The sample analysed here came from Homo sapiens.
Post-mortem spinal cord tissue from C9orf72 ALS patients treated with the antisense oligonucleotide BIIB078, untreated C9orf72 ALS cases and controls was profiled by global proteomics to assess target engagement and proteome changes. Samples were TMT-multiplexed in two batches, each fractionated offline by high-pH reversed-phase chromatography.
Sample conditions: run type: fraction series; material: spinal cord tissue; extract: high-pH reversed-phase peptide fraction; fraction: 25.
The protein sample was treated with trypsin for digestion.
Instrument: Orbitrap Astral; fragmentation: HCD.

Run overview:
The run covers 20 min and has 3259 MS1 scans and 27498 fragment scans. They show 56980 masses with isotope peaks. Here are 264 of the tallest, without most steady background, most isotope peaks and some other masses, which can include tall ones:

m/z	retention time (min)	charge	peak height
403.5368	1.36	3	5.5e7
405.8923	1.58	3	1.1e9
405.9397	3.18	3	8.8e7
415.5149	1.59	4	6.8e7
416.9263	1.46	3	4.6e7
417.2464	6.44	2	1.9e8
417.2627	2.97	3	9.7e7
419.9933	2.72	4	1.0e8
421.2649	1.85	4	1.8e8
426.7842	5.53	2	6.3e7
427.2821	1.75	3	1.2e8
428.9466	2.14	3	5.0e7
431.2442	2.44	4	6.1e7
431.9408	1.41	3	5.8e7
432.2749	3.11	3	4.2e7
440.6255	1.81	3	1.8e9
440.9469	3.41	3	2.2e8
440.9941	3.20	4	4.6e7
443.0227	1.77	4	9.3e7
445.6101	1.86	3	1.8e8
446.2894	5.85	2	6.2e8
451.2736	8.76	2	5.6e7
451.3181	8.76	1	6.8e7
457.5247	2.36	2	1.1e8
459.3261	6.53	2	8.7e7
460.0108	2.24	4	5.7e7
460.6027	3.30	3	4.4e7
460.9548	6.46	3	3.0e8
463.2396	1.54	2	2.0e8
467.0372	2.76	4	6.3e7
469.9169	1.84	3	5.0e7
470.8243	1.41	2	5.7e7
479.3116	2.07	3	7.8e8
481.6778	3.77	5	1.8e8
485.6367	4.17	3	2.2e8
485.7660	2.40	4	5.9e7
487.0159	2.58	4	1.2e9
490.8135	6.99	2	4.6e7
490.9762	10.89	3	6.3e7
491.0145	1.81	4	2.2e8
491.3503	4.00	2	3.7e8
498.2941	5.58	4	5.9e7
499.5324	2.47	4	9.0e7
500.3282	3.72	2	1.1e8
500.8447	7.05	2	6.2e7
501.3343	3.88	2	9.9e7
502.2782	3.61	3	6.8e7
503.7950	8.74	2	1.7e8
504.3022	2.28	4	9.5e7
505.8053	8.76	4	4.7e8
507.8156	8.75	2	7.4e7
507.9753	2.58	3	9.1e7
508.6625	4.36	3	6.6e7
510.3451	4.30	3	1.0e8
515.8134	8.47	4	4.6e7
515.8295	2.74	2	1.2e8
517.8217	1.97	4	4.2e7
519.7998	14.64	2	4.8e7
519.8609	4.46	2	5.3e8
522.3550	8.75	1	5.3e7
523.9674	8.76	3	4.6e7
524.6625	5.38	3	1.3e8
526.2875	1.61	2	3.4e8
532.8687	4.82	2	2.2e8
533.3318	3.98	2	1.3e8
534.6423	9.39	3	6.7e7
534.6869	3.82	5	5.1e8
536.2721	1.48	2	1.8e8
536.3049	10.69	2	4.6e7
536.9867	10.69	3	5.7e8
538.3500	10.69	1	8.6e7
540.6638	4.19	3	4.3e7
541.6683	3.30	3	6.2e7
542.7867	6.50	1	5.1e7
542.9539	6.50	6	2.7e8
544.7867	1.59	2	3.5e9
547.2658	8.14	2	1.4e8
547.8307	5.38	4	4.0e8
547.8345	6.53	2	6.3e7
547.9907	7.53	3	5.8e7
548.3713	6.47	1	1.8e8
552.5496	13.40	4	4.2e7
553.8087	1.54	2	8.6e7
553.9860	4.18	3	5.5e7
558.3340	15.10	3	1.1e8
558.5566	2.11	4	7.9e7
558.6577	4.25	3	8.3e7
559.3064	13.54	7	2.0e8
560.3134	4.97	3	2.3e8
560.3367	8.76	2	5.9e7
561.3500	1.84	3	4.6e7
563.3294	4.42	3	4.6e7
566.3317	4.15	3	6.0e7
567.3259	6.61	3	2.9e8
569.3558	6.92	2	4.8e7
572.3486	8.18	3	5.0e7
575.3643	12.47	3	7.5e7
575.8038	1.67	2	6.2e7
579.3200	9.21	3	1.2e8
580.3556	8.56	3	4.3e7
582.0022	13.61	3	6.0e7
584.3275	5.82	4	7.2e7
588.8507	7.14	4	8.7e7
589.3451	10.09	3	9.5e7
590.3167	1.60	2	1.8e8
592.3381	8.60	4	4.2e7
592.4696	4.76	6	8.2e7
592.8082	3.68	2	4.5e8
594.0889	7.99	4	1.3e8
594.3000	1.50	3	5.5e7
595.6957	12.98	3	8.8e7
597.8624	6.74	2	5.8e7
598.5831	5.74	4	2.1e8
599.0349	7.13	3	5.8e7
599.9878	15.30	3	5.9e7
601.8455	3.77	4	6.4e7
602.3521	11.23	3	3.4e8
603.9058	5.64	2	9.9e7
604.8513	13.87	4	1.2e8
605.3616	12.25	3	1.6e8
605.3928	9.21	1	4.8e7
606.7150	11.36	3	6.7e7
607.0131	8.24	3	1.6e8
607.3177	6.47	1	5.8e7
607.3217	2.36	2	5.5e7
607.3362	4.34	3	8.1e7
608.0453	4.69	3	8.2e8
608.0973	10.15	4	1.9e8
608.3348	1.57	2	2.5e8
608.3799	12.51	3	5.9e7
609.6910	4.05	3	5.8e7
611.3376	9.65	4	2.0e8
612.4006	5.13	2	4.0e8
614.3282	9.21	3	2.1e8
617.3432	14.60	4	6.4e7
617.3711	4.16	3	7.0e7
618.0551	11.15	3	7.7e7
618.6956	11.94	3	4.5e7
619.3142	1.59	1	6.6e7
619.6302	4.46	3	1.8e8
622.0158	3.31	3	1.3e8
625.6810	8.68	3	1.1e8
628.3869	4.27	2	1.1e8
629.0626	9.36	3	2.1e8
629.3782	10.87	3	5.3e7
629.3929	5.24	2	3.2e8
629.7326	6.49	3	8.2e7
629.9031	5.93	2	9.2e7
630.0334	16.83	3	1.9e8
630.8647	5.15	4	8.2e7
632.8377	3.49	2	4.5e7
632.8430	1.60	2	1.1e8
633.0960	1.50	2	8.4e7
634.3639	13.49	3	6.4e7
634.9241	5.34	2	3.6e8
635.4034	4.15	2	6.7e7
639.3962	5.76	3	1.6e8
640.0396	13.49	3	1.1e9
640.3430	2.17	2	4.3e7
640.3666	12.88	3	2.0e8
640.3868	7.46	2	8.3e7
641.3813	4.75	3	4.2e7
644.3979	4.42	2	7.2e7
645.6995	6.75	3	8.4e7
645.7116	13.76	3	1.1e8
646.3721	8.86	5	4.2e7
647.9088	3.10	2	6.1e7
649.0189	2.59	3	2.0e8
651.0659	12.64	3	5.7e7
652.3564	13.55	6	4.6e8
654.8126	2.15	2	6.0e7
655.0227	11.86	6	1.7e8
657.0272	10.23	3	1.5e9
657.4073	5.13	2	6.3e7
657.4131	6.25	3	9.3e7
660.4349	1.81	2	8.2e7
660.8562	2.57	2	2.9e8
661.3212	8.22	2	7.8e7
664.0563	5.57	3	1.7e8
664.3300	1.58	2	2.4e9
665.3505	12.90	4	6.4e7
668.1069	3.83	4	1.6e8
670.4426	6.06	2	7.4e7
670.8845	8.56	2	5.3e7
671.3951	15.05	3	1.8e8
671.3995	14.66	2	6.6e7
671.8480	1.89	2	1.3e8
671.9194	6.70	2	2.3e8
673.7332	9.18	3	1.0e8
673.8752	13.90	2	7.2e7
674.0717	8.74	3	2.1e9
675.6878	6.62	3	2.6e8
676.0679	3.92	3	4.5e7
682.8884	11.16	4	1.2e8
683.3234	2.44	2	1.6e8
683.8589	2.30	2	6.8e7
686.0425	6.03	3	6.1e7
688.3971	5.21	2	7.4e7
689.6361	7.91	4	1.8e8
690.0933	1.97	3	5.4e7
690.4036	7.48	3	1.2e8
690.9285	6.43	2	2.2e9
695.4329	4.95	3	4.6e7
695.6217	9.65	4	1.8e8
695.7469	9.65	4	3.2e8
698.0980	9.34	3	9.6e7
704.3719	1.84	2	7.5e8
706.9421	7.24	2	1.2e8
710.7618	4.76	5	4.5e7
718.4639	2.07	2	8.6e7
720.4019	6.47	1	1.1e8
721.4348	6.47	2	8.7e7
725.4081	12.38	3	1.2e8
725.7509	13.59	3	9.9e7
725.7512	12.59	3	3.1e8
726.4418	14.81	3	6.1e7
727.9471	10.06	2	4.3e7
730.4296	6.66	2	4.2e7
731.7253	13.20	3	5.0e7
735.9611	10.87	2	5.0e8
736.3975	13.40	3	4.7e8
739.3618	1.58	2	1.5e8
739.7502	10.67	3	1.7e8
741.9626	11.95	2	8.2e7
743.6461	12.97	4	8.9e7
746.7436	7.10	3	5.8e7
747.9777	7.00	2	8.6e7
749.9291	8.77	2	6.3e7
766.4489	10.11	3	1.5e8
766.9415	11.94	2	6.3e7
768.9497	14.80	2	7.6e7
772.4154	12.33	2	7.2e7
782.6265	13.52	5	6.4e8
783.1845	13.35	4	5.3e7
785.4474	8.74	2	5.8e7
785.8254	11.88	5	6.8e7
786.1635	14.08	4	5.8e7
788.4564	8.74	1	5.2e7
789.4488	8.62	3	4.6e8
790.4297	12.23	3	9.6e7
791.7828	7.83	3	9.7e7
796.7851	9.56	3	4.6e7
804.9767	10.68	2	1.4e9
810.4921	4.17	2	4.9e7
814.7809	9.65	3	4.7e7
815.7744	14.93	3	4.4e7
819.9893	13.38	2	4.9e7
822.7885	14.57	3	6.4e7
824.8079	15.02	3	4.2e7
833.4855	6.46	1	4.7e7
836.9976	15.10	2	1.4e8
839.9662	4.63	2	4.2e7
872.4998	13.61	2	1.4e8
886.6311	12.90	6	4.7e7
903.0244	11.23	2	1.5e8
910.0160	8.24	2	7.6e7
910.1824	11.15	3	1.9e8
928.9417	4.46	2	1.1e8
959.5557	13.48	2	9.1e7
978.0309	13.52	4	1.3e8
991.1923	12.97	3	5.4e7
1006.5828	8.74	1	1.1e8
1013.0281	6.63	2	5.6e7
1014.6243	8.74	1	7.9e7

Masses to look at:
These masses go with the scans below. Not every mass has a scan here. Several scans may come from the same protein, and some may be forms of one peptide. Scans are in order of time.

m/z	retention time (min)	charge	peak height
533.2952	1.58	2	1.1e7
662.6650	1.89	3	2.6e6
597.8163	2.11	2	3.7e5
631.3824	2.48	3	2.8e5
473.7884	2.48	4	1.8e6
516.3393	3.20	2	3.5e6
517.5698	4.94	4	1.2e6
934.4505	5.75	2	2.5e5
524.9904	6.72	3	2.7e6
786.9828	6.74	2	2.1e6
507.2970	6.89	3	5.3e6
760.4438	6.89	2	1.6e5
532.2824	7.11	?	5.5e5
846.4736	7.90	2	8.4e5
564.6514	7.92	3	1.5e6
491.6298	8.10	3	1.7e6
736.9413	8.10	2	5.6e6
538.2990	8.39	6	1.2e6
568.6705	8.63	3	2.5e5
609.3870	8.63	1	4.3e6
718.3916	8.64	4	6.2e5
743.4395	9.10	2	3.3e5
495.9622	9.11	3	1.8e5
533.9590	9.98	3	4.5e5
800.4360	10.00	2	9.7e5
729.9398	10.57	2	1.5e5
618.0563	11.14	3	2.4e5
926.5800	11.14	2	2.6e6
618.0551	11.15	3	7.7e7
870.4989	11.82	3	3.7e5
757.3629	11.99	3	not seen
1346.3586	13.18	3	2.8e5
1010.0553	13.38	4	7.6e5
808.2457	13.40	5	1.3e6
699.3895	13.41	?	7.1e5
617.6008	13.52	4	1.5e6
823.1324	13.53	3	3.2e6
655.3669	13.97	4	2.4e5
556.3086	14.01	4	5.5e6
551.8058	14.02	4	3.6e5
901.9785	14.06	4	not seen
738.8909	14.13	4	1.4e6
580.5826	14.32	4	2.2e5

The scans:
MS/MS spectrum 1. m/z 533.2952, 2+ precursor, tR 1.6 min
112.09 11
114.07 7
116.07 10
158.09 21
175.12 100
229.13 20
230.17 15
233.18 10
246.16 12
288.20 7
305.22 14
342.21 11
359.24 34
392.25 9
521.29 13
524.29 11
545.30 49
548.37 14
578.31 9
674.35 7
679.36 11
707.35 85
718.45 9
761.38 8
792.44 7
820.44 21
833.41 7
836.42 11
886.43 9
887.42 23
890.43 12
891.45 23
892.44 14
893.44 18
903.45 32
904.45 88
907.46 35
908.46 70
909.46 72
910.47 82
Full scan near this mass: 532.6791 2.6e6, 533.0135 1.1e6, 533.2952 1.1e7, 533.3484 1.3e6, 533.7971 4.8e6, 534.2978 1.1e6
Assigned peaks: 175.12 (y1+) | 707.35 (b4+) | 545.30 (y5+) | 359.24 (y3+) | 158.09 (y1-NH3+) | 820.44 (b5+) | 229.13 (y2-NH3+) | 305.22 (intact tag) | 521.29 (b2+) | 246.16 (y2+) | 112.09 (imm. R-NH3) | 524.29 (precursor-H2O++) | 342.21 (y3-NH3+) | 679.36 (a4+) | 392.25 (b1+) | 578.31 (b3+) | 792.44 (a5+) | 674.35 (y6+)
Proposed sequence: (tmtpro)-SEGEIAR
Chance of being right: 0.99
Also possible: none close
From: Rab GDP dissociation inhibitor beta (GDI2, P50395)

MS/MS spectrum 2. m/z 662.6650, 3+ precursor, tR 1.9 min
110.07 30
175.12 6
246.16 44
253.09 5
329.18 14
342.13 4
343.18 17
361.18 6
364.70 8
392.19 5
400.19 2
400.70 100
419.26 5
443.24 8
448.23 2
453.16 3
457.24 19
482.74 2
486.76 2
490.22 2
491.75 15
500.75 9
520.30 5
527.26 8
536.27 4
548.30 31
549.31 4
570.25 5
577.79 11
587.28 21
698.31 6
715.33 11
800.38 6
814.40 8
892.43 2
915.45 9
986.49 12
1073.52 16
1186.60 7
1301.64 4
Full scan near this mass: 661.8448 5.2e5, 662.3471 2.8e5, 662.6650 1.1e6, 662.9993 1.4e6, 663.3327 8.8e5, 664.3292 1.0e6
Assigned peaks: 400.70 (b4++) | 246.16 (y2+) | 548.30 (b2+) | 110.07 (imm. H) | 587.28 (y5+) | 457.24 (b5++) | 343.18 (b3++) | 1073.52 (y10+) | 491.75 (b6-H2O++) | 986.49 (y9+) | 577.79 (b8-H2O++) | 715.33 (y6+) | 500.75 (b6++) | 915.45 (y8+) | 814.40 (y7+) | 527.26 (b7-H2O++) | 1186.60 (y11+) | 175.12 (y1+) | 800.38 (b4+) | 698.31 (y6-NH3+) | 361.18 (y3+) | 253.09 (internal HD) | 392.19 (b4-NH3++) | 419.26 (b1+) | 570.25 (y5-NH3+) | 520.30 (a2+) | 536.27 (b7++) | 1301.64 (y12+) | 342.13 (internal PED) | 490.22 (y4+)
Proposed sequence: (tmtpro)-NEHDISATVQPEDAR
Chance of being right: 0.99
Also possible: none close
From: Protein prune homolog 2 (PRUNE2, Q8WUY3)

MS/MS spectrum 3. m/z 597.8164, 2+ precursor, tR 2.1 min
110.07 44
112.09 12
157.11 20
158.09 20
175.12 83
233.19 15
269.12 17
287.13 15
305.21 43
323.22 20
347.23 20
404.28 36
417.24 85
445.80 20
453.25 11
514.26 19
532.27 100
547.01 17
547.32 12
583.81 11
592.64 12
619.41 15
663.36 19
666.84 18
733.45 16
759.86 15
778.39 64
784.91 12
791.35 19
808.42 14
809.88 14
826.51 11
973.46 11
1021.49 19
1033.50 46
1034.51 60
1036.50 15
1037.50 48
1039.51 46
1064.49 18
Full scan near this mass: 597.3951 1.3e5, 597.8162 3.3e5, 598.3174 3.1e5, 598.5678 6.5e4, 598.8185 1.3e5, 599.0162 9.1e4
Assigned peaks: 532.27 (y4+) | 417.24 (y3+) | 175.12 (y1+) | 778.39 (b5+) | 305.21 (intact tag) | 404.28 (b1+) | 158.09 (y1-NH3+) | 157.11 (y1-H2O+) | 663.36 (b4+) | 514.26 (y4-H2O+) | 791.35 (y7+) | 287.13 (y2-NH3+) | 112.09 (imm. R-NH3)
Proposed sequence: (tmtpro)-VGSDDLER
Chance of being right: 0.95
Also possible: none close
From: PH and SEC7 domain-containing protein 2 (PSD2, Q9BQI7)

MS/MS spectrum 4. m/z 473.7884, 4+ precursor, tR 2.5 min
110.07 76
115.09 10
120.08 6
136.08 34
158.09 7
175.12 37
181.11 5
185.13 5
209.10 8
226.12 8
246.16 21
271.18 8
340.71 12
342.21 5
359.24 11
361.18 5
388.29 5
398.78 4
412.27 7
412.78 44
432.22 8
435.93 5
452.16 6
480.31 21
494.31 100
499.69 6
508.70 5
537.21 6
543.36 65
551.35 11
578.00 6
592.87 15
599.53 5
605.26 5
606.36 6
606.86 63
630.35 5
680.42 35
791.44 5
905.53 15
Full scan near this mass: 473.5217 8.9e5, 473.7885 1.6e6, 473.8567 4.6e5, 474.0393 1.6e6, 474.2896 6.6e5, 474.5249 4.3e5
Assigned peaks: 494.31 (b3++) | 110.07 (imm. H) | 543.36 (y5+) | 606.86 (b5++) | 412.78 (b2++) | 175.12 (y1+) | 680.42 (y6+) | 136.08 (imm. Y) | 905.53 (y8+) | 340.71 (y6++) | 359.24 (y3+) | 209.10 (internal HA) | 271.18 (y2-NH3+) | 226.12 (internal PQ) | 158.09 (y1-NH3+) | 791.44 (y7-NH3+) | 185.13 (internal AL) | 181.11 (internal HA-CO) | 342.21 (y3-NH3+)
Proposed sequence: (tmtpro)-SK(tmtpro)YPQHALALR
Chance of being right: 0.99
Also possible: none close
From: SRC kinase signaling inhibitor 1 (SRCIN1, Q9C0H9)

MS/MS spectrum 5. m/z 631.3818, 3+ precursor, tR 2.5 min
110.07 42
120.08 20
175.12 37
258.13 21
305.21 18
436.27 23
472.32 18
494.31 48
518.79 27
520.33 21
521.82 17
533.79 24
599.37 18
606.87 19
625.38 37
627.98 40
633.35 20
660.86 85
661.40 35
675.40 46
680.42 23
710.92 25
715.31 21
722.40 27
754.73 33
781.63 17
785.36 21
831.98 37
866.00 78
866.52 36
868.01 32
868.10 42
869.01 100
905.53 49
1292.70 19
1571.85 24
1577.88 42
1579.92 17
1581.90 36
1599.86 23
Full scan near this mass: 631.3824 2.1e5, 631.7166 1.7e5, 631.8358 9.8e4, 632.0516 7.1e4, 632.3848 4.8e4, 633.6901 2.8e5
The same neutral mass as scan 4, at another charge and at about the same time. Recurring here: that scan's b3++, b5++, y1+, y6+ and y8+.
Assigned peaks: 905.53 (y8+) | 494.31 (b3++) | 675.40 (b6++) | 110.07 (imm. H) | 625.38 (precursor-H2O+++) | 175.12 (y1+) | 710.92 (b7++) | 680.42 (y6+) | 606.87 (b5++) | 305.21 (intact tag) | 472.32 (y4+)
Proposed sequence: (tmtpro)-SK(tmtpro)YPQHALALR
Chance of being right: 0.99
Also possible: none close
From: SRC kinase signaling inhibitor 1 (SRCIN1, Q9C0H9)

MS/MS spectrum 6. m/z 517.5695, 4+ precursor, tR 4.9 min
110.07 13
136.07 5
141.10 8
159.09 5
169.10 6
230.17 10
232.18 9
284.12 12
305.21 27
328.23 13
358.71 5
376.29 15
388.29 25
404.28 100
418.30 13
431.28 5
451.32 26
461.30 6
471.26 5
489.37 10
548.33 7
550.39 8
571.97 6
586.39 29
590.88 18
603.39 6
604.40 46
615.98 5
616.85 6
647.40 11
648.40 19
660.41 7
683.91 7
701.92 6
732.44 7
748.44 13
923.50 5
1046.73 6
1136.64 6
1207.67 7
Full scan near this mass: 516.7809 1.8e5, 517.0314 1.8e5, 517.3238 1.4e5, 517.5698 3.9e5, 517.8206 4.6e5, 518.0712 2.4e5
Assigned peaks: 404.28 (b1+) | 604.40 (b3+) | 586.39 (b3-H2O+) | 305.21 (intact tag) | 451.32 (y1+) | 648.40 (y6++) | 590.88 (y5++) | 376.29 (a1+) | 748.44 (y4+) | 284.12 (internal PAD) | 647.40 (y3+) | 489.37 (a2+) | 550.39 (y2+) | 141.10 (internal PA-CO) | 683.91 (y7++) | 660.41 (b7++) | 732.44 (y8++) | 548.33 (internal DK(tmtpro)) | 701.92 (b8-H2O++) | 169.10 (internal PA)
Proposed sequence: (tmtpro)-VLSPADK(tmtpro)TN(-nh3)VK(tmtpro)
Chance of being right: 0.75
Also possible: none close
From: Hemoglobin subunit alpha (HBA1, P69905) (or a close relative), if the peptide is right

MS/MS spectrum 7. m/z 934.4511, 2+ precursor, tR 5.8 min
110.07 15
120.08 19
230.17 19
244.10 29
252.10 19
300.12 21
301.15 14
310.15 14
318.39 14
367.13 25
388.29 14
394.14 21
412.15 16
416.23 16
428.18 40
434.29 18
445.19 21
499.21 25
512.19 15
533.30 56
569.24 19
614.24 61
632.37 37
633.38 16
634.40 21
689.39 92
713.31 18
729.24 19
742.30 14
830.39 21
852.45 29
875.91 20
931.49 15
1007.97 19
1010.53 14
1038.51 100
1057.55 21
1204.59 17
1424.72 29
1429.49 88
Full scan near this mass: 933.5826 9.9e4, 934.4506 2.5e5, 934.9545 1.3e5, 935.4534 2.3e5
Assigned peaks: 1038.51 (b8+) | 689.39 (b5+) | 614.24 (internal PSDQAD) | 533.30 (b3+) | 428.18 (internal PSDQ) | 632.37 (b4+) | 852.45 (b6+) | 300.12 (internal PSD) | 830.39 (y8+) | 1204.59 (b10-H2O+)
Proposed sequence: (tmtpro)-GGNVGYGEPSDQADVV
Chance of being right: 0.90
Also possible: none close
From: Hydroxysteroid dehydrogenase-like protein 2 (HSDL2, Q6YN16)

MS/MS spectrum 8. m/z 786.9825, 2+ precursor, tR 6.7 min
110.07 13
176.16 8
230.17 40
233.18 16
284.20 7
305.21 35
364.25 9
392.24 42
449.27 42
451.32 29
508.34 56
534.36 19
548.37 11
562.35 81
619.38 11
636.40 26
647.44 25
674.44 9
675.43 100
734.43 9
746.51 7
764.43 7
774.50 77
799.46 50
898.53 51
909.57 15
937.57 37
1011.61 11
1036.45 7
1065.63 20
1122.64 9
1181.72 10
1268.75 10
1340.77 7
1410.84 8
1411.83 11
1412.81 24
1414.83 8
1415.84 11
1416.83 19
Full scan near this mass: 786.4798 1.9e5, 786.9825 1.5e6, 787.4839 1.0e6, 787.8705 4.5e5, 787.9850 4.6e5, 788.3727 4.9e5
Assigned peaks: 675.43 (b4+) | 562.35 (b3+) | 774.50 (b5+) | 508.34 (y2+) | 898.53 (y5+) | 799.46 (y4+) | 392.24 (b1+) | 449.27 (b2+) | 937.57 (b6+) | 305.21 (intact tag) | 451.32 (y1+) | 636.40 (y3+) | 647.44 (a4+) | 1065.63 (b7+) | 534.36 (a3+) | 909.57 (a6+) | 1011.61 (y6+) | 619.38 (y3-NH3+) | 1181.72 (y8+) | 364.25 (a1+) | 1122.64 (b8+) | 746.51 (a5+) | 284.20 (internal GLL)
Proposed sequence: (tmtpro)-SGLLVYQGK(tmtpro)
Chance of being right: 0.99
Also possible: none close
From: NADH-cytochrome b5 reductase 3 (CYB5R3, P00387)

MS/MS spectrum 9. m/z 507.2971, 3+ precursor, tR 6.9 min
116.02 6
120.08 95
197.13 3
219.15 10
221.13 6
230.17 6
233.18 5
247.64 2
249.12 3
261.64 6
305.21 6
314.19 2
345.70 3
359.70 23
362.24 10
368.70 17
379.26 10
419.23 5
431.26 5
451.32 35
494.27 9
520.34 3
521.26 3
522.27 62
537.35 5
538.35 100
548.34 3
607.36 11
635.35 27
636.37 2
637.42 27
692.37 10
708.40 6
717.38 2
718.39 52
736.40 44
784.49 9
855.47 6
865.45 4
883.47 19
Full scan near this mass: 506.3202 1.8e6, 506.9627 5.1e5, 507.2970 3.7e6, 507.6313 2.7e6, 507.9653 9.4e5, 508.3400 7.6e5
Assigned peaks: 538.35 (y2+) | 120.08 (imm. F) | 522.27 (b2+) | 718.39 (b4-H2O+) | 736.40 (b4+) | 451.32 (y1+) | 635.35 (b3+) | 637.42 (y3+) | 883.47 (b5+) | 607.36 (a3+) | 362.24 (b1+) | 494.27 (a2+) | 784.49 (y4+) | 221.13 (internal TF-CO) | 708.40 (a4+) | 305.21 (intact tag) | 855.47 (a5+) | 865.45 (b5-H2O+) | 520.34 (y2-H2O+) | 249.12 (internal TF)
Proposed sequence: (tmtpro)-GC(cam)LTFVSK(tmtpro)
Chance of being right: 0.99
Also possible: none close
From: Actin-related protein 2/3 complex subunit 1A (ARPC1A, Q92747)

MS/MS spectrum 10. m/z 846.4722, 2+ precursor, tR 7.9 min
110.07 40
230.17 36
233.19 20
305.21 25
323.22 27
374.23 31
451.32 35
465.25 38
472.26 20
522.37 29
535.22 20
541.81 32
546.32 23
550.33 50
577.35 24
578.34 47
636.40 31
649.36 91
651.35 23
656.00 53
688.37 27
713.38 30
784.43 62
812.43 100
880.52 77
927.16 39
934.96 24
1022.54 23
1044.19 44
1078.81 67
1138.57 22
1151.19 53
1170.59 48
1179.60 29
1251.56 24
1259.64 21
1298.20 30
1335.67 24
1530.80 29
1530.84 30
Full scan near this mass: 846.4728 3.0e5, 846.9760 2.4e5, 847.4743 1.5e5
Assigned peaks: 812.43 (b4+) | 649.36 (b3+) | 880.52 (y5+) | 784.43 (a4+) | 550.33 (a2+) | 1170.59 (b7+) | 578.34 (b2+) | 465.25 (b1+) | 451.32 (y1+) | 636.40 (y3+) | 522.37 (y2+) | 305.21 (intact tag)
Proposed sequence: (tmtpro)-C(cam)IAYPFNAK(tmtpro)
Chance of being right: 0.99
Also possible: none close
From: Calcium-dependent secretion activator 1 (CADPS, Q9ULU8) (or a close relative)

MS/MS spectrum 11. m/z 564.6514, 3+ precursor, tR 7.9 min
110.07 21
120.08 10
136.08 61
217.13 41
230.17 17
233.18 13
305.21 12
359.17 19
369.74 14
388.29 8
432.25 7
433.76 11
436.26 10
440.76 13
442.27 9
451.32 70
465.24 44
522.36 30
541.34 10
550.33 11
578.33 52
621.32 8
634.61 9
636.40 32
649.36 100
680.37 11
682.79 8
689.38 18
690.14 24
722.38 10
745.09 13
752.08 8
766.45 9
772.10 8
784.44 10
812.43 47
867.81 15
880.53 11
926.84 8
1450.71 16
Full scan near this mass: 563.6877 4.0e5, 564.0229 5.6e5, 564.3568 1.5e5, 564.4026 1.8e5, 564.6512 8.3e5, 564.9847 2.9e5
Same neutral mass as scan 10, at another charge and at about the same time. Shared peaks include that scan's b1+, b2+, b3+, b4+, y1+, y2+, y3+ and y5+.
Assigned peaks: 649.36 (b3+) | 451.32 (y1+) | 136.08 (imm. Y) | 578.33 (b2+) | 812.43 (b4+) | 465.24 (b1+) | 636.40 (y3+) | 522.36 (y2+) | 359.17 (internal PFN) | 440.76 (y5++) | 305.21 (intact tag) | 550.33 (a2+) | 880.53 (y5+) | 120.08 (imm. F) | 784.44 (a4+) | 766.45 (y4-NH3+) | 432.25 (y5-NH3++)
Proposed sequence: (tmtpro)-C(cam)IAYPFNAK(tmtpro)
Chance of being right: 0.99
Also possible: none close
From: Calcium-dependent secretion activator 1 (CADPS, Q9ULU8) (or a close relative)

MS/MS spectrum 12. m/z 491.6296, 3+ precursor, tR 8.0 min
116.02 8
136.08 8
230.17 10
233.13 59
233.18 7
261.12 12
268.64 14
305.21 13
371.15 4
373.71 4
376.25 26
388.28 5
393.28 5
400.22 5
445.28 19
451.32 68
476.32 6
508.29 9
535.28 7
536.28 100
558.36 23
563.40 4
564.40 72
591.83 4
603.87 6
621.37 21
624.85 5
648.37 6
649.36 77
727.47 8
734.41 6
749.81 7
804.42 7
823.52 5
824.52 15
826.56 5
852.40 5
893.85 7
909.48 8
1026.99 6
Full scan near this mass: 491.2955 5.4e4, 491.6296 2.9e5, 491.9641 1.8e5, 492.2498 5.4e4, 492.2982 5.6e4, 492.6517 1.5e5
Assigned peaks: 536.28 (b2+) | 649.36 (b3+) | 564.40 (y2+) | 451.32 (y1+) | 233.13 (internal PY-CO) | 376.25 (b1+) | 621.37 (a3+) | 824.52 (y4+) | 305.21 (intact tag) | 261.12 (internal PY) | 508.29 (a2+) | 909.48 (b5+) | 727.47 (y3+) | 136.08 (imm. Y)
Proposed sequence: (tmtpro)-AC(cam)IPYLK(tmtpro)
Chance of being right: 0.99
Also possible: none close
From: Hydroxysteroid dehydrogenase-like protein 2 (HSDL2, Q6YN16)

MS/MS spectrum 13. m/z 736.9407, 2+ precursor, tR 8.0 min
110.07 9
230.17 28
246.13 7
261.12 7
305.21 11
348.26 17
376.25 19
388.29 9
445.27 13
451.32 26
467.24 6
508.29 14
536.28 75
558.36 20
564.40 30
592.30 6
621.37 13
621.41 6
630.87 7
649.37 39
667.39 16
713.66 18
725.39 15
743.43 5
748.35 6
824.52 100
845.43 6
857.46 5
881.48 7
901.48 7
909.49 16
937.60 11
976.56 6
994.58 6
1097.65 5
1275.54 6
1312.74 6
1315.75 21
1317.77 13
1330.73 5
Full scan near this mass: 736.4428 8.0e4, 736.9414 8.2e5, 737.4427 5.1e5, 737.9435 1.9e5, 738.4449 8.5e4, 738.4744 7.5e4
Same neutral mass as scan 12, in a different charge state and at about the same time. Recurring here: that scan's b1+, b2+, b3+, b5+, y1+, y2+ and y4+.
Assigned peaks: 824.52 (y4+) | 536.28 (b2+) | 649.37 (b3+) | 564.40 (y2+) | 451.32 (y1+) | 376.25 (b1+) | 348.26 (a1+) | 909.49 (b5+) | 508.29 (a2+) | 621.37 (a3+) | 305.21 (intact tag) | 937.60 (y5+) | 881.48 (a5+) | 261.12 (internal PY)
Proposed sequence: (tmtpro)-AC(cam)IPYLK(tmtpro)
Chance of being right: 0.95
Also possible: none close
From: Hydroxysteroid dehydrogenase-like protein 2 (HSDL2, Q6YN16)

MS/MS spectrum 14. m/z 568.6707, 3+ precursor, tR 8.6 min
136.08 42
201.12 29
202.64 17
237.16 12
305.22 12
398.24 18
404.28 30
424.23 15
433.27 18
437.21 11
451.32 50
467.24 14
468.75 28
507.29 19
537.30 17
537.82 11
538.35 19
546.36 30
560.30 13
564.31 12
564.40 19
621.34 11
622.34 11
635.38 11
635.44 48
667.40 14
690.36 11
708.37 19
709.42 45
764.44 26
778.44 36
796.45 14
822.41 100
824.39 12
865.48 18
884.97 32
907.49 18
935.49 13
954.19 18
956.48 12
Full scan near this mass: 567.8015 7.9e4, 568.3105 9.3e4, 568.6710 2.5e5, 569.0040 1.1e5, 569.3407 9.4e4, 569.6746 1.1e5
Assigned peaks: 451.32 (y1+) | 635.44 (y3+) | 709.42 (b3+) | 136.08 (imm. Y) | 778.44 (b4-H2O+) | 546.36 (b2+) | 564.40 (y2+) | 433.27 (b1+) | 796.45 (b4+) | 956.48 (b5+)
Proposed sequence: (tmtpro)-QLYSC(cam)IALK(tmtpro)
Chance of being right: 0.99
Also possible: none close
From: Divergent protein kinase domain 1A (DIPK1A, Q5T7M9)

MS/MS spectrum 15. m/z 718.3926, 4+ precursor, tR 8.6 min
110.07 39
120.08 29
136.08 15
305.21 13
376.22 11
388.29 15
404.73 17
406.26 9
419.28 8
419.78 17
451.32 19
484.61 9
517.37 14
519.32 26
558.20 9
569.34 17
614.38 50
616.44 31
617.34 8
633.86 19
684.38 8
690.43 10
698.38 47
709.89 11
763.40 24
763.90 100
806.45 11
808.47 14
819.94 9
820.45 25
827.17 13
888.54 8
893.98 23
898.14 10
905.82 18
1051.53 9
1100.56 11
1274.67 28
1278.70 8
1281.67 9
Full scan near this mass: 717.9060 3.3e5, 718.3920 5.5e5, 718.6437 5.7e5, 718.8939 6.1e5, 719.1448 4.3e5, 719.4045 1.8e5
Assigned peaks: 763.90 (b8++) | 614.38 (y2+) | 698.38 (b7++) | 110.07 (imm. H) | 120.08 (imm. F) | 820.45 (b9++) | 893.98 (b10++) | 451.32 (y1+) | 633.86 (b6++) | 404.73 (y4++) | 569.34 (b5++) | 419.78 (b2++) | 136.08 (imm. Y) | 808.47 (y4+) | 305.21 (intact tag) | 376.22 (y3++) | 406.26 (b1+) | 558.20 (internal PSDEE)
Proposed sequence: (tmtpro)-TK(tmtpro)PSDEEMLFIYGHYK(tmtpro)
Chance of being right: 0.99
Also possible: none close
From: Acyl-CoA-binding protein (DBI, P07108)

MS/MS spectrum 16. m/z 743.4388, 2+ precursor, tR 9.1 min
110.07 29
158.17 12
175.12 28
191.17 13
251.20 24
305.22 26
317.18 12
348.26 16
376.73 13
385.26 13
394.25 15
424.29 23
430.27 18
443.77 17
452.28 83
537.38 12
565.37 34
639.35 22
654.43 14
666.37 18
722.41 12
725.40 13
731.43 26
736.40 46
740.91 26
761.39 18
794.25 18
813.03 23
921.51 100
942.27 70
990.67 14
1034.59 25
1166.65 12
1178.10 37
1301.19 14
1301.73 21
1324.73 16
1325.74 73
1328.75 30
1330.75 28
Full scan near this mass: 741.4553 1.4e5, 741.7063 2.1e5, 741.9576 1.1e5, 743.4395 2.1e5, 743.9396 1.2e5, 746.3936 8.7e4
Assigned peaks: 921.51 (y9+) | 452.28 (b1+) | 736.40 (y7-NH3+) | 565.37 (b2+) | 175.12 (y1+) | 305.22 (intact tag) | 1034.59 (y10+) | 424.29 (a1+) | 639.35 (y6-NH3+) | 385.26 (y3+)
Proposed sequence: (tmtpro)-FIPAPPSSPLR
Chance of being right: 0.90
Also possible: none close
From: CCR4-NOT transcription complex subunit 10 (CNOT10, Q9H9A5)

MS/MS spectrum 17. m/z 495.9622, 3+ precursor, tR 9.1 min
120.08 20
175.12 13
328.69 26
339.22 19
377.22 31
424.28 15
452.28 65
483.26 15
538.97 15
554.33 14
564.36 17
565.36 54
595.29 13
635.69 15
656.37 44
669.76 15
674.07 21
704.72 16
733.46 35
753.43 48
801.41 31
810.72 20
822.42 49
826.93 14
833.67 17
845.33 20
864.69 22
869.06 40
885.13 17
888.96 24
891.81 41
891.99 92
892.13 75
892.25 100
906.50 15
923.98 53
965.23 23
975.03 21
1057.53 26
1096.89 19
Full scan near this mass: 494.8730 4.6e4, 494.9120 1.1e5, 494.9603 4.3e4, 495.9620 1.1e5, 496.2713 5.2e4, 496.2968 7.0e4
Same neutral mass as scan 16, in a different charge state and at about the same time. Recurring here: that scan's b1+, b2+ and y1+.
Assigned peaks: 452.28 (b1+) | 565.36 (b2+) | 753.43 (y7+) | 656.37 (y6+) | 733.46 (b4+) | 377.22 (y7++) | 328.69 (y6++) | 120.08 (imm. F) | 424.28 (a1+) | 175.12 (y1+)
Proposed sequence: (tmtpro)-FIPAPPSSPLR
Chance of being right: 0.99
Also possible: none close
From: CCR4-NOT transcription complex subunit 10 (CNOT10, Q9H9A5)

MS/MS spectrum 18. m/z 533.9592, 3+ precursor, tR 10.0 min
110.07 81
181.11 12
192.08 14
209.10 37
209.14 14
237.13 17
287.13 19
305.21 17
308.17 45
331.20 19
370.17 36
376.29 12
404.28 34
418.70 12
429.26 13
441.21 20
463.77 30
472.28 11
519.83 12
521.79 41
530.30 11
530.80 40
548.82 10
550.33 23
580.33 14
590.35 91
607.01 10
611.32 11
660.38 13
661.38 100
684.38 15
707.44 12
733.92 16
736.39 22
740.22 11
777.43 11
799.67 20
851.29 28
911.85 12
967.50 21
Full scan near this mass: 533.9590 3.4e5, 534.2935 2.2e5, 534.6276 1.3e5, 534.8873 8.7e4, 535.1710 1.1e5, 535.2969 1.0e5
Assigned peaks: 661.38 (b4+) | 590.35 (b3+) | 110.07 (imm. H) | 308.17 (internal VAH) | 209.10 (internal AH) | 370.17 (y3+) | 404.28 (b1+) | 441.21 (y4+) | 287.13 (internal TNA) | 305.21 (intact tag) | 237.13 (internal HV) | 733.92 (b12++) | 684.38 (b11++) | 209.14 (internal HV-CO) | 181.11 (internal AH-CO) | 376.29 (a1+) | 611.32 (y6+)
Proposed sequence: (tmtpro)-VADALTNAVAHVD
Chance of being right: 0.99
Also possible: none close
From: Hemoglobin subunit alpha (HBA1, P69905) (or a close relative)

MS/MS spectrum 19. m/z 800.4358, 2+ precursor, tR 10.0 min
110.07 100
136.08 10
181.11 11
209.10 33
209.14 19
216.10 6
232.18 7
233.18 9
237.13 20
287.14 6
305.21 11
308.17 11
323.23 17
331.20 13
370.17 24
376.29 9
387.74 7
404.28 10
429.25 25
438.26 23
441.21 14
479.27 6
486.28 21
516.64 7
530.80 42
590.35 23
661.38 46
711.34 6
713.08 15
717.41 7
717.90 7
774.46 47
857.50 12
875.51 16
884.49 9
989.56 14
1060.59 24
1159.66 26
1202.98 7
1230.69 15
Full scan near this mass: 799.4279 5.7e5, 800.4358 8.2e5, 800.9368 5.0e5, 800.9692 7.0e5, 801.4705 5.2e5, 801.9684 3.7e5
Same neutral mass as scan 18, at another charge and at about the same time. The peaks in common include scan 18's b1+, b3+, b4+, y3+ and y4+.
Assigned peaks: 110.07 (imm. H) | 774.46 (b5+) | 661.38 (b4+) | 209.10 (internal AH) | 1159.66 (b9+) | 370.17 (y3+) | 1060.59 (b8+) | 590.35 (b3+) | 237.13 (internal HV) | 209.14 (internal HV-CO) | 875.51 (b6+) | 1230.69 (b10+) | 441.21 (y4+) | 989.56 (b7+) | 857.50 (b6-H2O+) | 308.17 (internal VAH) | 305.21 (intact tag) | 181.11 (internal AH-CO) | 404.28 (b1+) | 376.29 (a1+) | 216.10 (internal TN) | 287.14 (internal TNA)
Proposed sequence: (tmtpro)-VADALTNAVAHVD
Chance of being right: 0.99
Also possible: none close
From: Hemoglobin subunit alpha (HBA1, P69905) (or a close relative)

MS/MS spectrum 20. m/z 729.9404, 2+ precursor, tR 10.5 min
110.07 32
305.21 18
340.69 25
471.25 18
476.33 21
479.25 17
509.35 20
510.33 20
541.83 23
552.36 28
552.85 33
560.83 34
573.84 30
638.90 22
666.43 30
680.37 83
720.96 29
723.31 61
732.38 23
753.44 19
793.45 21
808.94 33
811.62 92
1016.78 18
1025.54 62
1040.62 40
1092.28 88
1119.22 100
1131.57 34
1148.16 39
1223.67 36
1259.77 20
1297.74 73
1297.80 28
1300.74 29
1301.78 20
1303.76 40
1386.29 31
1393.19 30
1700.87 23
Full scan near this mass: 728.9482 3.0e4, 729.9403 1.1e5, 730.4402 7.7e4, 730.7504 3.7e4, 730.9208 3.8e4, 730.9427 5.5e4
Assigned peaks: 680.37 (b3+) | 1040.62 (y9+) | 666.43 (y6+) | 552.36 (y5-NH3+) | 793.45 (b4+) | 305.21 (intact tag)
Proposed sequence: (tmtpro)-NNFLPPIIAR
Chance of being right: 0.90
Also possible: none close
From: Discoidin, CUB and LCCL domain-containing protein 2 (DCBLD2, Q96PD2)

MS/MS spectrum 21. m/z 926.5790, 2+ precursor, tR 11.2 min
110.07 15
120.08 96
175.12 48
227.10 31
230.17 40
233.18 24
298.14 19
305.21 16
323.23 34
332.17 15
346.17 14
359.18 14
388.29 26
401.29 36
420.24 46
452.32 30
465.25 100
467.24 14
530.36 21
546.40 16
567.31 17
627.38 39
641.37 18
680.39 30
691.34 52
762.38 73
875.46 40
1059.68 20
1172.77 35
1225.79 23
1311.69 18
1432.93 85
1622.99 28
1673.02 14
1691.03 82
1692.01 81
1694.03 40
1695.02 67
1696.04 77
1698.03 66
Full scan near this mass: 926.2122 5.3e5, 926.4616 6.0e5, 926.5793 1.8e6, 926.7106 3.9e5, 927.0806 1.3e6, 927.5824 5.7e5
Assigned peaks: 120.08 (imm. F) | 1432.93 (y9+) | 175.12 (y1+) | 420.24 (b1+) | 627.38 (y5+) | 401.29 (y3+) | 1172.77 (y7+) | 680.39 (b3+) | 1225.79 (b5+) | 1059.68 (y6+) | 567.31 (b2+) | 305.21 (intact tag)
Proposed sequence: (tmtpro)-DFLLK(tmtpro)PELLR
Chance of being right: 0.99
Also possible: none close
From: ATP-dependent RNA helicase DDX39A (DDX39A, O00148) (or a close relative)

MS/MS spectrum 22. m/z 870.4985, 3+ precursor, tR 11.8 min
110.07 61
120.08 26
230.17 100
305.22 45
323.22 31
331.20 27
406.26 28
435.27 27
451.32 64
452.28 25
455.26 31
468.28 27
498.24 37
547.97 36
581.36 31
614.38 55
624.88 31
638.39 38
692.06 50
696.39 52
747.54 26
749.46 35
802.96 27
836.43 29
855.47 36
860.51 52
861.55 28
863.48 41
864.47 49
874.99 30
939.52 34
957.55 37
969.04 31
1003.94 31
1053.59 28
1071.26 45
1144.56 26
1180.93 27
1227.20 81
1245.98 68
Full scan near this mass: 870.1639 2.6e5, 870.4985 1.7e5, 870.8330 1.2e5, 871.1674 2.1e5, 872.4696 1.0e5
Assigned peaks: 451.32 (y1+) | 614.38 (y2+) | 696.39 (b3+) | 860.51 (y4+) | 305.22 (intact tag) | 638.39 (b5++) | 939.52 (b11-H2O++) | 581.36 (b2+) | 874.99 (b10++) | 802.96 (b8++) | 468.28 (b1+) | 120.08 (imm. F)
Proposed sequence: (tmtpro)-YLDFK(tmtpro)VTEGSFVYK(tmtpro) isolated at M+1
Chance of being right: 0.99
Also possible: none close
From: Rab GDP dissociation inhibitor beta (GDI2, P50395)

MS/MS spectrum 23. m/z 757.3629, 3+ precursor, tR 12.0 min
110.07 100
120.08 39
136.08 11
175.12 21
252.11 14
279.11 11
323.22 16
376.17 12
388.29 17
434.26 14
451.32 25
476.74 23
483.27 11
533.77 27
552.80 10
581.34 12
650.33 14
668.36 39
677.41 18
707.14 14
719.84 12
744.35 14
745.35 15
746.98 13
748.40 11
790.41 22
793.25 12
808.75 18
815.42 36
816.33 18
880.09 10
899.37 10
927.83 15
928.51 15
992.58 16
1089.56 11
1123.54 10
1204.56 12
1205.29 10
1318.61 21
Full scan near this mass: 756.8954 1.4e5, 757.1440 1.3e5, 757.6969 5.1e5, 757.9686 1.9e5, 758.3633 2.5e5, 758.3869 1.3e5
Assigned peaks: 110.07 (imm. H) | 120.08 (imm. F) | 668.36 (b3+) | 815.42 (b4+) | 533.77 (b6++) | 476.74 (b5++) | 175.12 (y1+) | 1318.61 (y11+) | 744.35 (y6+) | 434.26 (b1+) | 252.11 (internal HN) | 581.34 (b2+) | 719.84 (b9-NH3++) | 376.17 (y3-NH3+) | 1204.56 (y10+)
Proposed sequence: (tmtpro)-EFSFHNFNQAFGFMSR
Chance of being right: 0.99
Also possible: none close
From: Pterin-4-alpha-carbinolamine dehydratase 2 (PCBD2, Q9H0N5)

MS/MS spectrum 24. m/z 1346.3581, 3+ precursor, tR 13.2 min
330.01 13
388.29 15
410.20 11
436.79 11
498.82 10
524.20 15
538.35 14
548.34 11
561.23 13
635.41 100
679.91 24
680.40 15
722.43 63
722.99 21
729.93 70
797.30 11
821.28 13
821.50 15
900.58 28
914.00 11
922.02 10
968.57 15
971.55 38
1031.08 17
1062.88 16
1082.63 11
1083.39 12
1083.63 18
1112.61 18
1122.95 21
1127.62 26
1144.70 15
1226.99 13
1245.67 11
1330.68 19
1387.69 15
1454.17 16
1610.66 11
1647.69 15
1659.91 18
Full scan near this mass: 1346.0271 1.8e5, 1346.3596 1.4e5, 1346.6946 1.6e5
Assigned peaks: 635.41 (y3+) | 729.93 (b7++) | 722.43 (y4+) | 971.55 (b12++) | 900.58 (b2+) | 1083.63 (y7+ iso1) | 680.40 (b6++) | 968.57 (y6+) | 1144.70 (b4+) | 821.50 (y5+) | 1387.69 (b18-NH3++) | 538.35 (y2+) | 561.23 (internal FYYS) | 1082.63 (y7+) | 410.20 (internal VFY) | 1245.67 (y8+) | 922.02 (b11++)
Proposed sequence: (tmtpro)-YK(tmtpro)PFSQVPTGEVFYYSC(cam)EYNFVSPSK(tmtpro) isolated at M+1
Chance of being right: 0.99
Also possible: none close
From: Complement factor H-related protein 1 (CFHR1, Q03591) (or a close relative)

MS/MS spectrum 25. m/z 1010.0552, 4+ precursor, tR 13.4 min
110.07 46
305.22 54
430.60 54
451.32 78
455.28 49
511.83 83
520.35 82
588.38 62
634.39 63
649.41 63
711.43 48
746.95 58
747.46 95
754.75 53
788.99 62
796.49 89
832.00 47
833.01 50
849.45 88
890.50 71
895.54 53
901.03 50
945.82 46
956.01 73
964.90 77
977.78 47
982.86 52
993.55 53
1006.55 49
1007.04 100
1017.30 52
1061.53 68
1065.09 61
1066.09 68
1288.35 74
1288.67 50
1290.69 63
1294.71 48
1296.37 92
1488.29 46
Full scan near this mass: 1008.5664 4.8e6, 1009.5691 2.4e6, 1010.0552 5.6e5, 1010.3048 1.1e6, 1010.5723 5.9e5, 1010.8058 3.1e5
Assigned peaks: 796.49 (b10++) | 511.83 (b4++) | 451.32 (y1+) | 1061.53 (y17-NH3++) | 588.38 (y2+) | 1065.09 (b15++) | 746.95 (b9++) | 455.28 (y5++) | 711.43 (b8++) | 832.00 (b11++) | 110.07 (imm. H)
Proposed sequence: (tmtpro)-K(tmtpro)VADALTNAVAHVDDMPNALSALSDLHAHK(tmtpro)
Chance of being right: 0.90
Also possible: none close
From: Hemoglobin subunit alpha (HBA1, P69905) (or a close relative)

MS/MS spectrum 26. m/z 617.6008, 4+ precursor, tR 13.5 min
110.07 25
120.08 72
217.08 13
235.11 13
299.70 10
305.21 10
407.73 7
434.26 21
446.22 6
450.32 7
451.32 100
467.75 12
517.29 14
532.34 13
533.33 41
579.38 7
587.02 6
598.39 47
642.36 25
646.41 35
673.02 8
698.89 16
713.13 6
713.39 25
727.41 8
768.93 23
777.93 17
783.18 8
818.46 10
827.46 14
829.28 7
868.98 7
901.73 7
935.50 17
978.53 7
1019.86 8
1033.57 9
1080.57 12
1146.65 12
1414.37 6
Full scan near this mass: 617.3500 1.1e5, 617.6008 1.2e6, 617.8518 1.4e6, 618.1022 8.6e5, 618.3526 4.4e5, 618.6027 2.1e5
Assigned peaks: 451.32 (y1+) | 120.08 (imm. F) | 598.39 (y2+) | 533.33 (b2+) | 646.41 (b3+) | 642.36 (b8++) | 110.07 (imm. H) | 768.93 (b11-H2O++) | 434.26 (b1+) | 935.50 (b14++) | 777.93 (b11++) | 698.89 (b9++) | 827.46 (b12++) | 217.08 (internal TD) | 1146.65 (b7+) | 818.46 (b12-H2O++) | 305.21 (intact tag) | 299.70 (y2++) | 1033.57 (b6+) | 727.41 (b10++) | 868.98 (b13-H2O++) | 407.73 (y4++)
Proposed sequence: (tmtpro)-EVIC(cam)QVLHLGTVTDFK(tmtpro)
Chance of being right: 0.99
Also possible: none close
From: OX-2 membrane glycoprotein (CD200, P41217)

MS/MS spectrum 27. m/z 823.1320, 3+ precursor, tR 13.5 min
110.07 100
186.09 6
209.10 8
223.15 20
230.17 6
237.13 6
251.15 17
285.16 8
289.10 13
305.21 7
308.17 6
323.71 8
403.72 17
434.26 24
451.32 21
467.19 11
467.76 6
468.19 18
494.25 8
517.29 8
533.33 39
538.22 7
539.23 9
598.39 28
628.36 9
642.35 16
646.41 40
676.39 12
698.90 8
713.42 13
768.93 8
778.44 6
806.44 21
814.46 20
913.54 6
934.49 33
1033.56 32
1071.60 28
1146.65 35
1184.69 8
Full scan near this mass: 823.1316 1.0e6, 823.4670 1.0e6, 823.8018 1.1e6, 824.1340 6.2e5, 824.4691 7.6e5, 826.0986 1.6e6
The same neutral mass as scan 26, in a different charge state and at about the same time. Recurring here: that scan's b2+, b3+, b6+, b7+, b8++, b9++, y1+ and y2+.
Assigned peaks: 110.07 (imm. H) | 646.41 (b3+) | 533.33 (b2+) | 1146.65 (b7+) | 934.49 (b5+) | 1033.56 (b6+) | 1071.60 (y7+) | 598.39 (y2+) | 434.26 (b1+) | 451.32 (y1+) | 806.44 (b4+) | 814.46 (y4+) | 223.15 (internal LH-CO) | 251.15 (internal LH) | 642.35 (b8++) | 713.42 (y3+) | 289.10 (internal C(cam)Q) | 1184.69 (y8+) | 698.90 (b9++) | 768.93 (b11-H2O++) | 305.21 (intact tag) | 778.44 (a4+) | 308.17 (internal HLG) | 913.54 (y5+)
Proposed sequence: (tmtpro)-EVIC(cam)QVLHLGTVTDFK(tmtpro)
Chance of being right: 0.99
Also possible: none close
From: OX-2 membrane glycoprotein (CD200, P41217)

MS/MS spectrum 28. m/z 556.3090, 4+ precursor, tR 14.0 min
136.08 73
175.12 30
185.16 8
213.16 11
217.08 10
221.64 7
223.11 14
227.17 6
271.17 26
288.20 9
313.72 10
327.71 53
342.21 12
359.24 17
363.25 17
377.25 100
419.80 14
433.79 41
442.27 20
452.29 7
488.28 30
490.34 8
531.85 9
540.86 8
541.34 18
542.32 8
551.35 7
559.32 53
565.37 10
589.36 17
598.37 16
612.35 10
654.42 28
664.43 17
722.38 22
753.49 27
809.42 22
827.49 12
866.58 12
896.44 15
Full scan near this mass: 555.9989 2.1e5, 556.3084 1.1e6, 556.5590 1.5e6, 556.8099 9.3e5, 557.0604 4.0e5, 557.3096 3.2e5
Assigned peaks: 377.25 (b4++) | 136.08 (imm. Y) | 559.32 (y5+) | 327.71 (b3++) | 433.79 (b5++) | 175.12 (y1+) | 488.28 (y4+) | 654.42 (b3+) | 753.49 (b4+) | 271.17 (b2++) | 809.42 (y7+) | 722.38 (y6+) | 442.27 (b1+) | 541.34 (b2+) | 359.24 (y3+) | 589.36 (b8-H2O++) | 598.37 (b8++) | 896.44 (y8+) | 866.58 (b5+) | 342.21 (y3-NH3+) | 213.16 (internal VL) | 217.08 (internal TD) | 288.20 (y2+) | 531.85 (b7-H2O++) | 490.34 (b6++) | 185.16 (internal VL-CO) | 540.86 (b7++) | 221.64 (b1++) | 227.17 (internal IL)
Proposed sequence: (tmtpro)-HVLVILTDMSSYAEALR
Chance of being right: 0.99
Also possible: none close
From: V-type proton ATPase subunit B, brain isoform (ATP6V1B2, P21281) (or a close relative)

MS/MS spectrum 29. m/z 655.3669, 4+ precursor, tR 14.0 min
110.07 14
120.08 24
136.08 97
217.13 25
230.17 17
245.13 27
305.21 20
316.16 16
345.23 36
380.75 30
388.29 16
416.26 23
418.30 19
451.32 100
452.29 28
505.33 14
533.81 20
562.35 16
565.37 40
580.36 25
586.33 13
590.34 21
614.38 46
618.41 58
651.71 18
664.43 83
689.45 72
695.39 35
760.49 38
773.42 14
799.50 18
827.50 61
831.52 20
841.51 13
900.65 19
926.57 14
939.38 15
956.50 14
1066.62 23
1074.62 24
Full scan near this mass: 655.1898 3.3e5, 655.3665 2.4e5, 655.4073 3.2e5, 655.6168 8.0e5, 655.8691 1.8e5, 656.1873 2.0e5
Assigned peaks: 451.32 (y1+) | 136.08 (imm. Y) | 689.45 (b4+) | 618.41 (b3+) | 614.38 (y2+) | 760.49 (b5+) | 245.13 (internal PF) | 217.13 (internal PF-CO) | 1074.62 (b9+) | 120.08 (imm. F) | 1066.62 (y8+) | 533.81 (y8++) | 305.21 (intact tag) | 831.52 (b6+) | 418.30 (b1+) | 316.16 (internal PFA) | 956.50 (y17-H2O++) | 505.33 (b2+) | 841.51 (y5+)
Proposed sequence: (tmtpro)-LSLAAAAGDPFAYPGAGGLYK(tmtpro)
Chance of being right: 0.99
Also possible: none close
From: SRC kinase signaling inhibitor 1 (SRCIN1, Q9C0H9)

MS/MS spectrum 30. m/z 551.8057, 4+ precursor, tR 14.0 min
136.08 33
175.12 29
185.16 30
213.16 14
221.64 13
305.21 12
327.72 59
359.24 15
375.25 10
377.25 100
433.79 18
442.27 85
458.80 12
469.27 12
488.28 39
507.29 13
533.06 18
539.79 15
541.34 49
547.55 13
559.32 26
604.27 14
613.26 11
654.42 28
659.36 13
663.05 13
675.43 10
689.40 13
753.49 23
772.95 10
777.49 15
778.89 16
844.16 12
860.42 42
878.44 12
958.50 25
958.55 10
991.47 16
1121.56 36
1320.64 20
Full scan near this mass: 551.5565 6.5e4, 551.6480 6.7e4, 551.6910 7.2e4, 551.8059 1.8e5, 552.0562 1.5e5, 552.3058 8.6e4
Assigned peaks: 377.25 (b4++) | 442.27 (b1+) | 327.72 (b3++) | 541.34 (b2+) | 860.42 (y8-H2O+) | 488.28 (y4+) | 136.08 (imm. Y) | 185.16 (internal VL-CO) | 175.12 (y1+) | 654.42 (b3+) | 559.32 (y5+) | 753.49 (b4+) | 1320.64 (y12-H2O+) | 433.79 (b5++) | 991.47 (y9-H2O+) | 359.24 (y3+) | 213.16 (internal VL) | 604.27 (y11-H2O++) | 547.55 (precursor-NH3++++) | 878.44 (y8+) | 305.21 (intact tag)
Proposed sequence: (tmtpro)-HVLVILTDMSS(-h2o)YAEALR
Chance of being right: 0.40
Also possible: (tmtpro)-HVLVILTDMS(-h2o)SYAEALR (0.40)
These differ only in where the modification sits.
From: V-type proton ATPase subunit B, brain isoform (ATP6V1B2, P21281) (or a close relative)

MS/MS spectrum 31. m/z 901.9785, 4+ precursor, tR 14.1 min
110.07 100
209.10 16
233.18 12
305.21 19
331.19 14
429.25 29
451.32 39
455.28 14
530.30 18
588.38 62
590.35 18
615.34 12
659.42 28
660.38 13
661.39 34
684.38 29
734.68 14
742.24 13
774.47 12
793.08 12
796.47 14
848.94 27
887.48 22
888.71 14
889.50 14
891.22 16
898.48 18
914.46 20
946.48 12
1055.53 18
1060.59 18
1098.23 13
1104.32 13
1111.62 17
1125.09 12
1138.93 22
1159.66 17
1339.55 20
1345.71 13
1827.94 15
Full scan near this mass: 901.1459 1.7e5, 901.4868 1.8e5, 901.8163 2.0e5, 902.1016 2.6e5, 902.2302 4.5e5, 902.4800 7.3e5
Compared with scan 25, the neutral mass is about 432.31 Da lighter. The peaks in common include that scan's y1+, y2+ and y5++. Moved by the same mass, divided by the ion's charge: that scan's b15++ to 848.94 (b14++ here).
Assigned peaks: 110.07 (imm. H) | 588.38 (y2+) | 451.32 (y1+) | 661.39 (b4+) | 684.38 (b11++) | 659.42 (y3+) | 848.94 (b14++) | 914.46 (b15++) | 305.21 (intact tag) | 1055.53 (b18++) | 1060.59 (b8+) | 590.35 (b3+) | 1159.66 (b9+) | 1111.62 (y7+) | 209.10 (internal AH) | 1827.94 (b15+) | 796.47 (y4+) | 455.28 (y5++) | 889.50 (y14++) | 774.47 (b5+)
Proposed sequence: (tmtpro)-VADALTNAVAHVDDMPNALSALSDLHAHK(tmtpro)
Chance of being right: 0.99
Also possible: none close
From: Hemoglobin subunit alpha (HBA1, P69905) (or a close relative)

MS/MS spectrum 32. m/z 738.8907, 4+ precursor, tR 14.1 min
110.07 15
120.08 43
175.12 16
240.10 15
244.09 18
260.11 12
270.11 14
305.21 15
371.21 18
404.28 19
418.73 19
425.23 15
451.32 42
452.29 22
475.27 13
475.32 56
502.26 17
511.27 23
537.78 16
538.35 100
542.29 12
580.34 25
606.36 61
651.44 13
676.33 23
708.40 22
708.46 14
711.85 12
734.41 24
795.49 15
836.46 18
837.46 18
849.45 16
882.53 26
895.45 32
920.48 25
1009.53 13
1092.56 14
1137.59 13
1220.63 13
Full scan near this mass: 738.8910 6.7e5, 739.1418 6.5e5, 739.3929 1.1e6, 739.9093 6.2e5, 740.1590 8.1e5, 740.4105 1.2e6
Assigned peaks: 538.35 (y2+) | 606.36 (b3+) | 475.32 (b2+) | 120.08 (imm. F) | 451.32 (y1+) | 882.53 (y6+) | 920.48 (b6+) | 734.41 (b4+) | 404.28 (b1+) | 244.09 (internal QD) | 849.45 (b5+) | 305.21 (intact tag) | 795.49 (y5+) | 708.46 (y4+) | 1092.56 (b8+) | 1220.63 (b9+) | 651.44 (y3+) | 260.11 (internal MQ)
Proposed sequence: (tmtpro)-VAMQDATAQMAM(ox)LQFISSGLSK(tmtpro)
Chance of being right: 0.95
Also possible: none close
From: Aconitate hydratase, mitochondrial (ACO2, Q99798)

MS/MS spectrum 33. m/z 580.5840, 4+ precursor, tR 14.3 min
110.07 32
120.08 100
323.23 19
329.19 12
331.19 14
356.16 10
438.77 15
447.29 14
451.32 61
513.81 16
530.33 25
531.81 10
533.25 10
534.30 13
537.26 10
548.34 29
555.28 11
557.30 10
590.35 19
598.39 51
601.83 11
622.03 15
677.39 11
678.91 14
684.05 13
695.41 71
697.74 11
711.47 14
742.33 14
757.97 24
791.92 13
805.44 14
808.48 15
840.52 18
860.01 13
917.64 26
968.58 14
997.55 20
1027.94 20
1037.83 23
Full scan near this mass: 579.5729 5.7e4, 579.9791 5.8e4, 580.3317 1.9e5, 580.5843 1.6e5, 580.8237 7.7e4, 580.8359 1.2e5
Assigned peaks: 120.08 (imm. F) | 695.41 (b4+) | 451.32 (y1+) | 598.39 (y2+) | 548.34 (b3+) | 530.33 (b3-H2O+) | 840.52 (y4+) | 808.48 (b5+) | 447.29 (b2+) | 711.47 (y3+) | 968.58 (y5+) | 677.39 (b4-H2O+)
Proposed sequence: (tmtpro)-AATFIGNSTAIQELFK(tmtpro)
Chance of being right: 0.99
Also possible: none close
From: Tubulin beta-4A chain (TUBB4A, P04350)

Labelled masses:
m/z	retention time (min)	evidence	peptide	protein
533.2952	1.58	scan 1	(tmtpro)-SEGEIAR	GDI2
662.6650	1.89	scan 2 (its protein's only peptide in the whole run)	(tmtpro)-NEHDISATVQPEDAR	PRUNE2 (rests on one peptide)
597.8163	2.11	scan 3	(tmtpro)-VGSDDLER	PSD2
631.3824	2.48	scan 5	(tmtpro)-SK(tmtpro)YPQHALALR	SRCIN1
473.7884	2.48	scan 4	(tmtpro)-SK(tmtpro)YPQHALALR	SRCIN1
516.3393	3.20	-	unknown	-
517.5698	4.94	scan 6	(tmtpro)-VLSPADK(tmtpro)TN(-nh3)VK(tmtpro) (uncertain)	HBA1 (or a close relative), if the peptide is right
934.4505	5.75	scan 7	(tmtpro)-GGNVGYGEPSDQADVV	HSDL2
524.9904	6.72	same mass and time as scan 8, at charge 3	(tmtpro)-SGLLVYQGK(tmtpro)	CYB5R3
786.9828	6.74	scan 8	(tmtpro)-SGLLVYQGK(tmtpro)	CYB5R3
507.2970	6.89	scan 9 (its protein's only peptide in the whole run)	(tmtpro)-GC(cam)LTFVSK(tmtpro)	ARPC1A (rests on one peptide)
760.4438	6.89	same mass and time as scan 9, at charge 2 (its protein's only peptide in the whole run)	(tmtpro)-GC(cam)LTFVSK(tmtpro)	ARPC1A (rests on one peptide)
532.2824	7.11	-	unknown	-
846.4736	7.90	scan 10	(tmtpro)-C(cam)IAYPFNAK(tmtpro)	CADPS (or a close relative)
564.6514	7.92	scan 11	(tmtpro)-C(cam)IAYPFNAK(tmtpro)	CADPS (or a close relative)
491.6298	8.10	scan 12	(tmtpro)-AC(cam)IPYLK(tmtpro)	HSDL2
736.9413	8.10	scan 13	(tmtpro)-AC(cam)IPYLK(tmtpro)	HSDL2
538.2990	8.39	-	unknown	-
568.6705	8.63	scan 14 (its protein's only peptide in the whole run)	(tmtpro)-QLYSC(cam)IALK(tmtpro)	DIPK1A (rests on one peptide)
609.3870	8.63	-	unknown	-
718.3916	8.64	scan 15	(tmtpro)-TK(tmtpro)PSDEEMLFIYGHYK(tmtpro)	DBI
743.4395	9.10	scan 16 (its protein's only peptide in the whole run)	(tmtpro)-FIPAPPSSPLR	CNOT10 (rests on one peptide)
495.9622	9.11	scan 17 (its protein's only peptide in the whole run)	(tmtpro)-FIPAPPSSPLR	CNOT10 (rests on one peptide)
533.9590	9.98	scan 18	(tmtpro)-VADALTNAVAHVD	HBA1 (or a close relative)
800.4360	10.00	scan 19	(tmtpro)-VADALTNAVAHVD	HBA1 (or a close relative)
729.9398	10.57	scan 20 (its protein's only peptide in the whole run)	(tmtpro)-NNFLPPIIAR	DCBLD2 (rests on one peptide)
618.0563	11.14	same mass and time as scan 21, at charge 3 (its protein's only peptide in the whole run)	(tmtpro)-DFLLK(tmtpro)PELLR	DDX39A (or a close relative) (rests on one peptide)
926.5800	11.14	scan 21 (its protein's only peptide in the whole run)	(tmtpro)-DFLLK(tmtpro)PELLR	DDX39A (or a close relative) (rests on one peptide)
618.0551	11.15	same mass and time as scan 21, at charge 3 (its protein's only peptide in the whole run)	(tmtpro)-DFLLK(tmtpro)PELLR	DDX39A (or a close relative) (rests on one peptide)
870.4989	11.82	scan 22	(tmtpro)-YLDFK(tmtpro)VTEGSFVYK(tmtpro) isolated at M+1	GDI2
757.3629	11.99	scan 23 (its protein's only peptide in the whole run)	(tmtpro)-EFSFHNFNQAFGFMSR	PCBD2 (rests on one peptide)
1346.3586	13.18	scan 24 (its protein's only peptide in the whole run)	(tmtpro)-YK(tmtpro)PFSQVPTGEVFYYSC(cam)EYNFVSPSK(tmtpro) isolated at M+1	CFHR1 (or a close relative) (rests on one peptide)
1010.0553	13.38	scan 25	(tmtpro)-K(tmtpro)VADALTNAVAHVDDMPNALSALSDLHAHK(tmtpro)	HBA1 (or a close relative)
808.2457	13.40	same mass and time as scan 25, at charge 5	(tmtpro)-K(tmtpro)VADALTNAVAHVDDMPNALSALSDLHAHK(tmtpro)	HBA1 (or a close relative)
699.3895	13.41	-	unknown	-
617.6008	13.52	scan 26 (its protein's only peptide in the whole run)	(tmtpro)-EVIC(cam)QVLHLGTVTDFK(tmtpro)	CD200 (rests on one peptide)
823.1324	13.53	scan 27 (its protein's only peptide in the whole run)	(tmtpro)-EVIC(cam)QVLHLGTVTDFK(tmtpro)	CD200 (rests on one peptide)
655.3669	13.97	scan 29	(tmtpro)-LSLAAAAGDPFAYPGAGGLYK(tmtpro)	SRCIN1
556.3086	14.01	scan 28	(tmtpro)-HVLVILTDMSSYAEALR	ATP6V1B2 (or a close relative)
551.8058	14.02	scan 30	(tmtpro)-HVLVILTDMSS(-h2o)YAEALR (site uncertain)	ATP6V1B2 (or a close relative)
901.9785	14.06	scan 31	(tmtpro)-VADALTNAVAHVDDMPNALSALSDLHAHK(tmtpro)	HBA1 (or a close relative)
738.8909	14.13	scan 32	(tmtpro)-VAMQDATAQMAM(ox)LQFISSGLSK(tmtpro)	ACO2
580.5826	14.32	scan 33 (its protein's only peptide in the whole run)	(tmtpro)-AATFIGNSTAIQELFK(tmtpro)	TUBB4A (rests on one peptide)

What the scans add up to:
- Scans 1 and 22: 2 peptides of Rab GDP dissociation inhibitor beta (GDI2, P50395). These scans cover residues 99-112 and 270-276 of its 445 residues.
- Scans 4, 5 and 29: 2 peptides of SRC kinase signaling inhibitor 1 (SRCIN1, Q9C0H9). These scans cover residues 89-99 and 408-428 of its 1183 residues.
- Scans 7, 12 and 13: 2 peptides of Hydroxysteroid dehydrogenase-like protein 2 (HSDL2, Q6YN16). These scans cover residues 135-141 and 353-368 of its 418 residues.
- Scans 18, 19, 25 and 31: 3 peptides of Hemoglobin subunit alpha (HBA1, P69905). These scans cover residues 62-91 of its 142 residues. Scan 6 may belong here too.